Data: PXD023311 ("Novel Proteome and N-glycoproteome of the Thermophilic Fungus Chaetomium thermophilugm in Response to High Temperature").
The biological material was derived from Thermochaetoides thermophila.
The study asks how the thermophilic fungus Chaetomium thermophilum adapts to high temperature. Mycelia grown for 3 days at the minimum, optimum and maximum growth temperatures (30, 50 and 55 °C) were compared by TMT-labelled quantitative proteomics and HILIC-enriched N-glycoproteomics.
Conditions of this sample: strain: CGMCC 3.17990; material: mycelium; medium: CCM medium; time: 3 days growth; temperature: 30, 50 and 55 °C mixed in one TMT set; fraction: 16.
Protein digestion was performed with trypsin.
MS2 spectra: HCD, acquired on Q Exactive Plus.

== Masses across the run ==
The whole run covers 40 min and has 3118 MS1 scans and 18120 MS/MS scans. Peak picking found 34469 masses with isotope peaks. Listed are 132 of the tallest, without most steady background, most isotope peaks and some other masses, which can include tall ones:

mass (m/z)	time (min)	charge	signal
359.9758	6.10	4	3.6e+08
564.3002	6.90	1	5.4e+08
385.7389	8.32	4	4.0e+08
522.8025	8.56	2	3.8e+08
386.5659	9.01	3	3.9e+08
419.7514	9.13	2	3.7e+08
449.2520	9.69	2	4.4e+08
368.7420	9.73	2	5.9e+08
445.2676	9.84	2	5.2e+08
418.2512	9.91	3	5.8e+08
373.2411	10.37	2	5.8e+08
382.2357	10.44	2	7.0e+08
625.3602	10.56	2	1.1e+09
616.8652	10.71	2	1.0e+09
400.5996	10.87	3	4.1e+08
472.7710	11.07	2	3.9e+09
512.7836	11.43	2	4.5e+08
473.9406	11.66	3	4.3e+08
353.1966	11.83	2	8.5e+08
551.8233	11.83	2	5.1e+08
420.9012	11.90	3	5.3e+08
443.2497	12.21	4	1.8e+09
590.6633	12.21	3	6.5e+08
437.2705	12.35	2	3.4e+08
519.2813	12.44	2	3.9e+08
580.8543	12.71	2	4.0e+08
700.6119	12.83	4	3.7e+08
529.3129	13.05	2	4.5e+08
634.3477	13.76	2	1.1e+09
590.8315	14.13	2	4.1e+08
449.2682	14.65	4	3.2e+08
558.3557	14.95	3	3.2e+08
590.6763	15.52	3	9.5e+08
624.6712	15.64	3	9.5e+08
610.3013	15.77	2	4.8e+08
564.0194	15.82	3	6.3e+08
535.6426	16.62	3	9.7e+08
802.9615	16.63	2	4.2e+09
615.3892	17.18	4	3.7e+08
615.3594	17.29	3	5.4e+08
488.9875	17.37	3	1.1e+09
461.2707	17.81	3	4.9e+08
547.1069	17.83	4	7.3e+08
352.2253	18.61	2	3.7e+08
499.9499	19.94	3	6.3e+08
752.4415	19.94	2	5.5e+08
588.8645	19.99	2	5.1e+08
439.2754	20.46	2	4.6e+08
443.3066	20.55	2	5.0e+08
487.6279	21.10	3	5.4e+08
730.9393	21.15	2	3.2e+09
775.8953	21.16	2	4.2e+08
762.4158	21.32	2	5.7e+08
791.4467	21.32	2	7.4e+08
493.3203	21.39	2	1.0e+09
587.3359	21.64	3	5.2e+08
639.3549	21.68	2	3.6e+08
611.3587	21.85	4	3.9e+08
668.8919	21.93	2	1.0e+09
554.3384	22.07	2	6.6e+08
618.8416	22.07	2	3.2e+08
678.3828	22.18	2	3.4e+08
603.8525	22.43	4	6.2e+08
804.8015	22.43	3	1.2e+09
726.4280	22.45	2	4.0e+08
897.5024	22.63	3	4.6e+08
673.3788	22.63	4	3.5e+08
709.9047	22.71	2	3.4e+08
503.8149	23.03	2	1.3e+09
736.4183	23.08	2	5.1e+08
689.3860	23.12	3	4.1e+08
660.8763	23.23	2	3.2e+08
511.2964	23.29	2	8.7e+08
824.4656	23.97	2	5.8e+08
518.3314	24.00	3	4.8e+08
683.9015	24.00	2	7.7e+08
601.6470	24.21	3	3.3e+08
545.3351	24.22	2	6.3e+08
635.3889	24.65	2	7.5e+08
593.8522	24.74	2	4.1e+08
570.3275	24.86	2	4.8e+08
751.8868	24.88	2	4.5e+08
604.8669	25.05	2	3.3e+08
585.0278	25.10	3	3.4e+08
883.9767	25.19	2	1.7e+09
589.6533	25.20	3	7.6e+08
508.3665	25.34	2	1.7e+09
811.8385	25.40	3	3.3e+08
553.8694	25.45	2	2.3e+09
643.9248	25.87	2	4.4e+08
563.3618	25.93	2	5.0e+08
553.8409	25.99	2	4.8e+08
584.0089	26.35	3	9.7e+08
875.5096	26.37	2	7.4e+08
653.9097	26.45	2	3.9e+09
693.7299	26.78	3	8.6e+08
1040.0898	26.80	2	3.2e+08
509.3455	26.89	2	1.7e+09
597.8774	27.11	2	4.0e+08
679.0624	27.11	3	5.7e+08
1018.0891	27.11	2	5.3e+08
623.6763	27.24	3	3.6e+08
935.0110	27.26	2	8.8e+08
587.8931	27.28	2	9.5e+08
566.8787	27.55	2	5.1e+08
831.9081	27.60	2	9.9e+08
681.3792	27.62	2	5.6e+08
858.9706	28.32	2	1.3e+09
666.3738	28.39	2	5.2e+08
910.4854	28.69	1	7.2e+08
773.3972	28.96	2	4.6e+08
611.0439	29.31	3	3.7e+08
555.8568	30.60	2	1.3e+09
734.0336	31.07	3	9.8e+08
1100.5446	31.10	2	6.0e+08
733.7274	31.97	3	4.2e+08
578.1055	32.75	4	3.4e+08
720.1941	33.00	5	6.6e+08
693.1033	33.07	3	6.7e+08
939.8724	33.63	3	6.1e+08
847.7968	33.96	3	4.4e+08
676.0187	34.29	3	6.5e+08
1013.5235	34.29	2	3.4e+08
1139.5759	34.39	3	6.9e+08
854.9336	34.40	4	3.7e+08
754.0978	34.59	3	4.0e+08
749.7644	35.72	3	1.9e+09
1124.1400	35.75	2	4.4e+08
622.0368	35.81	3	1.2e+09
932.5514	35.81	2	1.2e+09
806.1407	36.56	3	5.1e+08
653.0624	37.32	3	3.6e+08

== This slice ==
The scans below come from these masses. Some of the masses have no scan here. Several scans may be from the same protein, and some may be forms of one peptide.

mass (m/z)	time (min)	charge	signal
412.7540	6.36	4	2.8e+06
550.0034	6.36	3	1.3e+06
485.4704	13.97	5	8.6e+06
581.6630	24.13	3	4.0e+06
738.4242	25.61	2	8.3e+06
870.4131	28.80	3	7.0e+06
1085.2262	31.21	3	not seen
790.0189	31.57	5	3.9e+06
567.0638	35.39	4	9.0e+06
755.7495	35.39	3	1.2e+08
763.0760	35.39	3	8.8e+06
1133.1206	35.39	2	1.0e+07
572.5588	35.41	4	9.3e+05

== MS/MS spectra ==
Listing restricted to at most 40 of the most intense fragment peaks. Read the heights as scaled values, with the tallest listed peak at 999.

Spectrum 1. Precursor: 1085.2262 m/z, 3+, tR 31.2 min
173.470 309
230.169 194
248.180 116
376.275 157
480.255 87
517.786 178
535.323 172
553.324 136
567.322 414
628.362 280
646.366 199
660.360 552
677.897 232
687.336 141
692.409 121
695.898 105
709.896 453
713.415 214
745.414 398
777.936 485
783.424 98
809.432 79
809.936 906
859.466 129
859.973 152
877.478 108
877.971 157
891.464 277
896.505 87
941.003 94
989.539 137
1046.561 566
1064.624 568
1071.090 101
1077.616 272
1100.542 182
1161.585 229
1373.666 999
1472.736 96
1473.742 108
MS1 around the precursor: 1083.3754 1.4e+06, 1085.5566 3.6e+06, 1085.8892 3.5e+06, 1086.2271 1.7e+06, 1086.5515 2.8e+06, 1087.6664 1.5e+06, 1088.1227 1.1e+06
Top hit: (tmt)-K(tmt)GENM(ox)VWVAEYVPDDGPAEIVAFSR
Conf.: 99%
Source protein: N-acetyltransferase-like protein (CTHT_0055410, G0SC02, Chaetomium thermophilum)
Peaks accounted for: [(230.169, "intact tag"), (480.255, "y4"), (517.786, "b5++"), (567.322, "b6++"), (660.360, "b7++"), (687.336, "y13++"), (692.409, "y6"), (709.896, "b8++"), (745.414, "b9++"), (809.936, "b10++"), (891.464, "b11++"), (941.003, "b12++"), (989.539, "y9"), (1046.561, "y10"), (1161.585, "y11"), (1373.666, "y13"), (1472.736, "y14"), (1473.742, "y14 iso1")]

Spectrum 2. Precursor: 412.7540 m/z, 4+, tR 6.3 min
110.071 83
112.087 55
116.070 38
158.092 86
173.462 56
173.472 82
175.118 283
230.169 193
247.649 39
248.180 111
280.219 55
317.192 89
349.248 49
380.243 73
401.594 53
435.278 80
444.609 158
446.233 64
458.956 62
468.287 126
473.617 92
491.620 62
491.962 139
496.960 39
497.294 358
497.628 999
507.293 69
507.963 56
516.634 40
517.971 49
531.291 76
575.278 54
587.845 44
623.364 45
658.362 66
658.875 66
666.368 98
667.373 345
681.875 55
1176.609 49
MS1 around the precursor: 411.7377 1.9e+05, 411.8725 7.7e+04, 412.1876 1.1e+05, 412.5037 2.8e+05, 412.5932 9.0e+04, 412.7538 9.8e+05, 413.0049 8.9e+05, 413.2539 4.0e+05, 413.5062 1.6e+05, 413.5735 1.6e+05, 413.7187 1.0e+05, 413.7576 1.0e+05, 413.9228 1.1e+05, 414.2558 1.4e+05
Top hit: (tmt)-K(tmt)K(tmt)EEEAAR
Conf.: 99%
Source protein: C2H2-type domain-containing protein (CTHT_0071340, G0SFM1, Chaetomium thermophilum)
Peaks accounted for: [(112.087, "imm. R-NH3"), (158.092, "y1-NH3"), (175.118, "y1"), (230.169, "intact tag"), (317.192, "y3"), (401.594, "b4+++"), (444.609, "b5+++"), (446.233, "y4"), (468.287, "b6+++"), (491.962, "b7+++"), (531.291, "y7++"), (575.278, "y5")]

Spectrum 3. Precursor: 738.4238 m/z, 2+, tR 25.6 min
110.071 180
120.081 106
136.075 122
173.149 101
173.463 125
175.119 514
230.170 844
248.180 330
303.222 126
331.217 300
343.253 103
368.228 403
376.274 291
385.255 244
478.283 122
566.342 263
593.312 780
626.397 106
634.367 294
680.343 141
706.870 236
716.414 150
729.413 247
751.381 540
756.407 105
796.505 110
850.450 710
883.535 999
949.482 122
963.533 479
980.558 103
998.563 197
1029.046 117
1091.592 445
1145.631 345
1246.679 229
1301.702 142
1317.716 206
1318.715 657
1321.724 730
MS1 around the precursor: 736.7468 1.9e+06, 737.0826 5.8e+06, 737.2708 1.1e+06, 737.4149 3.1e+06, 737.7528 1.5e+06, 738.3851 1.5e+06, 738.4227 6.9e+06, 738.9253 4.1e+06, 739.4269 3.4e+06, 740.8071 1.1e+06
Top hit: (tmt)-TFDSAVLQPLR
Conf.: 99%
Source protein: TBP-associated factor 6 (CTHT_0027640, G0S770, Chaetomium thermophilum)
Peaks accounted for: [(120.081, "imm. F"), (175.119, "y1"), (230.170, "intact tag"), (303.222, "a1"), (331.217, "b1"), (368.228, "y3-NH3"), (385.255, "y3"), (478.283, "b2"), (593.312, "b3"), (626.397, "y5"), (680.343, "b4"), (729.413, "precursor-H2O++"), (751.381, "b5"), (796.505, "y7"), (850.450, "b6"), (883.535, "y8"), (963.533, "b7"), (980.558, "y9-H2O"), (998.563, "y9"), (1091.592, "b8"), (1145.631, "y10")]

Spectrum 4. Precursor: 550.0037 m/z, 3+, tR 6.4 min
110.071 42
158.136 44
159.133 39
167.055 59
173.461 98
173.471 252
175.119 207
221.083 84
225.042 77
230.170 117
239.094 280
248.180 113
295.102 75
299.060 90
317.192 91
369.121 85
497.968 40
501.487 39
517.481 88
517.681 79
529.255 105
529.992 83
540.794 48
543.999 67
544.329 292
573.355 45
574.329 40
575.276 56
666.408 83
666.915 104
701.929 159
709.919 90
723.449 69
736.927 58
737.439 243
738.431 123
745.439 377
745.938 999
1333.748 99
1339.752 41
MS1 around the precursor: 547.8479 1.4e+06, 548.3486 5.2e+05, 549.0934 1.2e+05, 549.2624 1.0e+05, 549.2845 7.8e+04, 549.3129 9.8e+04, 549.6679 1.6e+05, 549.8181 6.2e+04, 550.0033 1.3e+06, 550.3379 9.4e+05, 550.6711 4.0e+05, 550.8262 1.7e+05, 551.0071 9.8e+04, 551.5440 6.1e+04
The same neutral mass as scan 2, at another charge and at about the same time. The peaks in common include scan 2's y1, y3 and y5.
Top hit: (tmt)-K(tmt)K(tmt)EEEAAR
Conf.: 95%
Source protein: C2H2-type domain-containing protein (CTHT_0071340, G0SFM1, Chaetomium thermophilum)
Peaks accounted for: [(175.119, "y1"), (230.170, "intact tag"), (317.192, "y3"), (543.999, "precursor-H2O+++"), (544.329, "precursor-NH3+++"), (575.276, "y5"), (666.408, "b5++"), (666.915, "b5++ iso1"), (701.929, "b6++"), (737.439, "b7++")]

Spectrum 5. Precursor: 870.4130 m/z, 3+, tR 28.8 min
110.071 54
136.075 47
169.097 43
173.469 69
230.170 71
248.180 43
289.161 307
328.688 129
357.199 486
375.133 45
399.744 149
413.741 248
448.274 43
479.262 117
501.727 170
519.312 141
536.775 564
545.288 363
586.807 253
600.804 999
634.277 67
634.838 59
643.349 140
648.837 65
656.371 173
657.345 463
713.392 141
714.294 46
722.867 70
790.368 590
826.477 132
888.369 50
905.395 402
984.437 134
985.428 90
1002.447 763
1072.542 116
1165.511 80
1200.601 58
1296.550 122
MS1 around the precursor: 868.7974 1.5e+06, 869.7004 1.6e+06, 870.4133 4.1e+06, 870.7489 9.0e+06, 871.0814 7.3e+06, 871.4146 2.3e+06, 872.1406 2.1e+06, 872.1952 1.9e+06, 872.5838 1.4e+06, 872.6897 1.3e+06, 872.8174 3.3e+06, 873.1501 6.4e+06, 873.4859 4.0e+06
Top hit: (tmt)-AFAHGIMDQLMYPN(deam)GVTEDNR
Conf.: 99%
Source protein: N-acetyltransferase-like protein (CTHT_0055410, G0SC02, Chaetomium thermophilum)
Peaks accounted for: [(110.071, "imm. H"), (136.075, "imm. Y"), (230.170, "intact tag"), (289.161, "y2"), (328.688, "b4++"), (357.199, "b5++"), (375.133, "internal-MDQ"), (413.741, "b6++"), (448.274, "b2"), (479.262, "b7++"), (501.727, "y9++"), (519.312, "b3"), (536.775, "b8++"), (600.804, "b9++"), (634.277, "y5"), (648.837, "b10-NH3++"), (656.371, "b4"), (657.345, "b10++"), (713.392, "b5"), (722.867, "b11++"), (790.368, "y7"), (826.477, "b6"), (888.369, "y8-NH3"), (905.395, "y8"), (984.437, "y9-H2O"), (985.428, "y9-NH3"), (1002.447, "y9"), (1072.542, "b8"), (1165.511, "y10"), (1200.601, "b9"), (1296.550, "y11")]

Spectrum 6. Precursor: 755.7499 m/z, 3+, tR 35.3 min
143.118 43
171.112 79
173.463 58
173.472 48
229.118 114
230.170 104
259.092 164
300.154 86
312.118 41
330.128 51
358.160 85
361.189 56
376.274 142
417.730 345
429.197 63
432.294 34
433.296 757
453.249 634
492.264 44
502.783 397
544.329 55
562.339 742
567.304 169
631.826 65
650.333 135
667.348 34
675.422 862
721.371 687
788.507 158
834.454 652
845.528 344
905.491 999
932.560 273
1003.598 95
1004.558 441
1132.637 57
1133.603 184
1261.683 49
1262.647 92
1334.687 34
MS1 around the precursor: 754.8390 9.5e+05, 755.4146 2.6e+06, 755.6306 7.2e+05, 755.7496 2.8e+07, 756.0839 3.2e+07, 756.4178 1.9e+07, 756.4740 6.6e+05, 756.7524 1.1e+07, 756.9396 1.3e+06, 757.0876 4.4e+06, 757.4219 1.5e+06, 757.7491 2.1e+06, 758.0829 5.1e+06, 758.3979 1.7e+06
Top hit: (tmt)-FDSAAIAVEEASGILEGK(tmt)
Conf.: 99%
Source protein: Nucleolar protein 58 (CTHT_0006520, G0RYF6, Chaetomium thermophilum)
Peaks accounted for: [(143.118, "internal-AV-CO"), (171.112, "internal-AV"), (229.118, "internal-VE"), (230.170, "intact tag"), (259.092, "internal-EE"), (300.154, "internal-AVE"), (312.118, "internal-EEA-H2O"), (330.128, "internal-EEA"), (358.160, "internal-VEE"), (376.274, "y1"), (429.197, "internal-AVEE"), (433.296, "y2"), (492.264, "b2"), (544.329, "y3-H2O"), (562.339, "y3"), (650.333, "b4"), (675.422, "y4"), (721.371, "b5"), (788.507, "y5"), (834.454, "b6"), (845.528, "y6"), (905.491, "b7"), (932.560, "y7"), (1003.598, "y8"), (1004.558, "b8"), (1132.637, "y9"), (1133.603, "b9"), (1261.683, "y10"), (1262.647, "b10")]

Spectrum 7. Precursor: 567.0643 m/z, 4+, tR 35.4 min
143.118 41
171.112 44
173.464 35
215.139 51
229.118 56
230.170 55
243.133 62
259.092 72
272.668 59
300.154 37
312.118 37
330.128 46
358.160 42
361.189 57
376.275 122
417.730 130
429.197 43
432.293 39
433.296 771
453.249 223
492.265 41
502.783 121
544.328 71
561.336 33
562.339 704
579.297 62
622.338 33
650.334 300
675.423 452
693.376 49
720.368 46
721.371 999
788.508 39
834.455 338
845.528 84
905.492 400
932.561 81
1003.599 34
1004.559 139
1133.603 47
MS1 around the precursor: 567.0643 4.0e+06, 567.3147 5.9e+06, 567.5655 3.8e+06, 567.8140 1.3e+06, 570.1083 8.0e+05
The same neutral mass as scan 6, in a different charge state and at about the same time. The peaks in common include scan 6's y1, y2, y3, y4, y5, y6, y7 and y8.
Top hit: (tmt)-FDSAAIAVEEASGILEGK(tmt)
Conf.: 99%
Source protein: Nucleolar protein 58 (CTHT_0006520, G0RYF6, Chaetomium thermophilum)
Peaks accounted for: [(143.118, "internal-AV-CO"), (171.112, "internal-AV"), (215.139, "internal-LE-CO"), (229.118, "internal-VE"), (230.170, "intact tag"), (243.133, "internal-LE"), (259.092, "internal-EE"), (272.668, "y3-H2O++"), (300.154, "internal-AVE"), (312.118, "internal-EEA-H2O"), (330.128, "internal-EEA"), (358.160, "internal-VEE"), (376.275, "y1"), (429.197, "internal-AVEE"), (433.296, "y2"), (492.265, "b2"), (544.328, "y3-H2O"), (562.339, "y3"), (579.297, "b3"), (622.338, "y10-H2O++"), (650.334, "b4"), (675.423, "y4"), (693.376, "a5"), (721.371, "b5"), (788.508, "y5"), (834.455, "b6"), (845.528, "y6"), (905.492, "b7"), (932.561, "y7"), (1003.599, "y8"), (1004.559, "b8"), (1133.603, "b9")]

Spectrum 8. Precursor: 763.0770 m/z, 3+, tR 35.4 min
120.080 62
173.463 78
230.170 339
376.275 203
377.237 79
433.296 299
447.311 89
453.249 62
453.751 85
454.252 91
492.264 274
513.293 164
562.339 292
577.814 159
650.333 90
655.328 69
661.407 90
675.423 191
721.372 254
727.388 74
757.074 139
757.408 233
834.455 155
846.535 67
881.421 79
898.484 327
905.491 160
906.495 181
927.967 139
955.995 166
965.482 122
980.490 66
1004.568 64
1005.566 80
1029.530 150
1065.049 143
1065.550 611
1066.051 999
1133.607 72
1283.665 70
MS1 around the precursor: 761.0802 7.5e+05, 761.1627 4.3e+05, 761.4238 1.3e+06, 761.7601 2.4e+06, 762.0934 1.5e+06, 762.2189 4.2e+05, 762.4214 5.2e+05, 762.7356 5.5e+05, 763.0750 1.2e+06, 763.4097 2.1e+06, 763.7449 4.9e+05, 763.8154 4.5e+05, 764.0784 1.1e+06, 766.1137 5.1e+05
Against scan 7, this peptide measures about 21.98 Da heavier. The peaks in common include that scan's b6, b7, b8, b9, y1, y2, y3 and y4.
Top hit: (tmt)-FDSAAIAVEEASGILEGK(tmt) plus a sodium ion in place of a proton (+21.982 Da), site not determined
Conf.: 90%
Source protein: Nucleolar protein 58 (CTHT_0006520, G0RYF6, Chaetomium thermophilum)
Peaks accounted for: [(120.080, "imm. F"), (230.170, "intact tag"), (376.275, "y1"), (377.237, "b1"), (433.296, "y2"), (492.264, "b2"), (562.339, "y3"), (577.814, "y9++"), (650.333, "b4"), (675.423, "y4"), (721.372, "b5"), (727.388, "y12++"), (757.074, "precursor-H2O+++"), (757.408, "precursor-NH3+++"), (834.455, "b6"), (898.484, "y16++"), (905.491, "b7"), (906.495, "b7 iso1"), (955.995, "y17++"), (1004.568, "b8"), (1005.566, "b8 iso1"), (1133.607, "b9"), (1283.665, "y10")]

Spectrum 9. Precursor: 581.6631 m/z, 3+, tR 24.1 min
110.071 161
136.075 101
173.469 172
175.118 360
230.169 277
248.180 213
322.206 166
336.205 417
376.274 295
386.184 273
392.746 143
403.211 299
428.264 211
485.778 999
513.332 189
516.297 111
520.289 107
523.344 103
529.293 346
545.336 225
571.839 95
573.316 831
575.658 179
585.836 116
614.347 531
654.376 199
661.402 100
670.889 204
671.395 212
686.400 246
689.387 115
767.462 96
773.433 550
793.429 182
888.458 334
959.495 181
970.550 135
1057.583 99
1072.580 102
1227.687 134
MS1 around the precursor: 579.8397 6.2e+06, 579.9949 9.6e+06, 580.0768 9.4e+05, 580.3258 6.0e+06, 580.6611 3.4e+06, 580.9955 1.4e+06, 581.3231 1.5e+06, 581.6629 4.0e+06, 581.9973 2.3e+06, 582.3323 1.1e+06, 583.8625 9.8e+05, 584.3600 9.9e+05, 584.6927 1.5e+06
Top hit: (tmt)-RGVELADSLGLPMR
Conf.: 99%
Source protein: N-acetyltransferase-like protein (CTHT_0055410, G0SC02, Chaetomium thermophilum)
Peaks accounted for: [(175.118, "y1"), (230.169, "intact tag"), (336.205, "b4++"), (386.184, "y3-NH3"), (392.746, "b5++"), (403.211, "y3"), (428.264, "b6++"), (485.778, "b7++"), (516.297, "y4"), (520.289, "b8-H2O++"), (529.293, "b8++"), (573.316, "y5"), (575.658, "precursor-H2O+++"), (585.836, "b9++"), (614.347, "b10++"), (654.376, "b4-NH3"), (670.889, "b11++"), (671.395, "b11++ iso1"), (686.400, "y6"), (767.462, "b5-NH3"), (773.433, "y7"), (888.458, "y8"), (959.495, "y9"), (970.550, "b7"), (1057.583, "b8"), (1072.580, "y10"), (1227.687, "b10")]

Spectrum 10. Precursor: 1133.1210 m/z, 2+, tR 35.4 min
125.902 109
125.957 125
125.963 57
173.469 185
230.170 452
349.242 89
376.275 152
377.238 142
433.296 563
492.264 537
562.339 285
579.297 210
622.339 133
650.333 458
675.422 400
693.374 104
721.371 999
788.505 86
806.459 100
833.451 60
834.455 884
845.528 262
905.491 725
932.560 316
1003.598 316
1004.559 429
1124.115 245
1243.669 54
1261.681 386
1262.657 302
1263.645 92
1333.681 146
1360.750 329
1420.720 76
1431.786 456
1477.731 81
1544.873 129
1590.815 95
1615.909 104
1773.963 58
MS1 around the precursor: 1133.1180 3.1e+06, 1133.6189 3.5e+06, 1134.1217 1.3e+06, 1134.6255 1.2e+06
The same neutral mass as scan 6, at another charge and at about the same time. The peaks in common include scan 6's y2, y3, y4, y5, y6, y7, y8 and y10.
Top hit: (tmt)-FDSAAIAVEEASGILEGK(tmt)
Conf.: 99%
Source protein: Nucleolar protein 58 (CTHT_0006520, G0RYF6, Chaetomium thermophilum)
Peaks accounted for: [(230.170, "intact tag"), (349.242, "a1"), (376.275, "y1"), (377.238, "b1"), (433.296, "y2"), (492.264, "b2"), (562.339, "y3"), (579.297, "b3"), (622.339, "y10-H2O++"), (650.333, "b4"), (675.422, "y4"), (693.374, "a5"), (721.371, "b5"), (788.505, "y5"), (806.459, "a6"), (834.455, "b6"), (845.528, "y6"), (905.491, "b7"), (932.560, "y7"), (1003.598, "y8"), (1004.559, "b8"), (1124.115, "precursor-H2O++"), (1243.669, "y10-H2O"), (1261.681, "y10"), (1333.681, "b11"), (1360.750, "y11"), (1420.720, "b12"), (1431.786, "y12"), (1477.731, "b13"), (1544.873, "y13"), (1590.815, "b14"), (1615.909, "y14"), (1773.963, "y16")]

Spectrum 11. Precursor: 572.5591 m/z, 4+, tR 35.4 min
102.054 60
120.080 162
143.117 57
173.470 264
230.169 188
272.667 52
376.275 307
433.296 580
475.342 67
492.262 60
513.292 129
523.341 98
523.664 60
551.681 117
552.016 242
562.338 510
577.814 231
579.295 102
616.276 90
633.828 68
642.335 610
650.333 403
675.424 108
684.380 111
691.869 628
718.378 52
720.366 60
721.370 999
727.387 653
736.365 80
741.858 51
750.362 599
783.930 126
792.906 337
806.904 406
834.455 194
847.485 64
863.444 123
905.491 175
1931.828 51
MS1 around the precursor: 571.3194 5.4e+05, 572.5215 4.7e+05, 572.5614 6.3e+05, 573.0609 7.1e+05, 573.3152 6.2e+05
The same neutral mass as scan 8, in a different charge state and at about the same time. The peaks in common include scan 8's b6, b7, y1, y2, y3, y4, y9++ and y12++.
Top hit: (tmt)-FDSAAIAVEEASGILEGK(tmt) plus a sodium ion in place of a proton (+21.982 Da), site not determined
Conf.: 90%
Source protein: Nucleolar protein 58 (CTHT_0006520, G0RYF6, Chaetomium thermophilum)
Peaks accounted for: [(102.054, "imm. E"), (120.080, "imm. F"), (230.169, "intact tag"), (272.667, "y3-H2O++"), (376.275, "y1"), (433.296, "y2"), (492.262, "b2"), (562.338, "y3"), (577.814, "y9++"), (579.295, "b3"), (633.828, "y10-NH3++"), (642.335, "y10++"), (650.333, "b4"), (675.424, "y4"), (691.869, "y11++"), (718.378, "y12-H2O++"), (721.370, "b5"), (727.387, "y12++"), (783.930, "y13++"), (834.455, "b6"), (905.491, "b7")]

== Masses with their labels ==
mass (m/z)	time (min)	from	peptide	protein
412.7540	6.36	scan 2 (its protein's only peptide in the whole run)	(tmt)-K(tmt)K(tmt)EEEAAR	C2H2-type domain-containing protein (G0SFM1) (rests on one peptide)
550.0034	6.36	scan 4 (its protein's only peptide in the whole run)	(tmt)-K(tmt)K(tmt)EEEAAR	C2H2-type domain-containing protein (G0SFM1) (rests on one peptide)
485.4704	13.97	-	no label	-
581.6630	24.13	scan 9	(tmt)-RGVELADSLGLPMR	N-acetyltransferase-like protein (G0SC02)
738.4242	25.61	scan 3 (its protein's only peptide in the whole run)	(tmt)-TFDSAVLQPLR	TBP-associated factor 6 (G0S770) (rests on one peptide)
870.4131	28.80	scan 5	(tmt)-AFAHGIMDQLMYPN(deam)GVTEDNR	N-acetyltransferase-like protein (G0SC02)
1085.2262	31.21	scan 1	(tmt)-K(tmt)GENM(ox)VWVAEYVPDDGPAEIVAFSR	N-acetyltransferase-like protein (G0SC02)
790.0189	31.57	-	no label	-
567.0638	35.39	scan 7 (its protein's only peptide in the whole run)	(tmt)-FDSAAIAVEEASGILEGK(tmt)	Nucleolar protein 58 (G0RYF6) (rests on one peptide)
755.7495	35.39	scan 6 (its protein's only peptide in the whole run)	(tmt)-FDSAAIAVEEASGILEGK(tmt)	Nucleolar protein 58 (G0RYF6) (rests on one peptide)
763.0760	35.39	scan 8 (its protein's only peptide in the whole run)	(tmt)-FDSAAIAVEEASGILEGK(tmt) + a sodium ion in place of a proton (+21.982 Da) (site open)	Nucleolar protein 58 (G0RYF6) (rests on one peptide)
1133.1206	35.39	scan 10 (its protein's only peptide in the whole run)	(tmt)-FDSAAIAVEEASGILEGK(tmt)	Nucleolar protein 58 (G0RYF6) (rests on one peptide)
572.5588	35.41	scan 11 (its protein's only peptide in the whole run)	(tmt)-FDSAAIAVEEASGILEGK(tmt) and a sodium ion in place of a proton (+21.982 Da), position not fixed by the fragments	Nucleolar protein 58 (G0RYF6) (rests on one peptide)

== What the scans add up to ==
- Scans 1, 5 and 9: 3 peptides of N-acetyltransferase-like protein (CTHT_0055410, G0SC02, Chaetomium thermophilum). These scans cover residues 27-47, 67-91 and 170-183 of its 253 residues.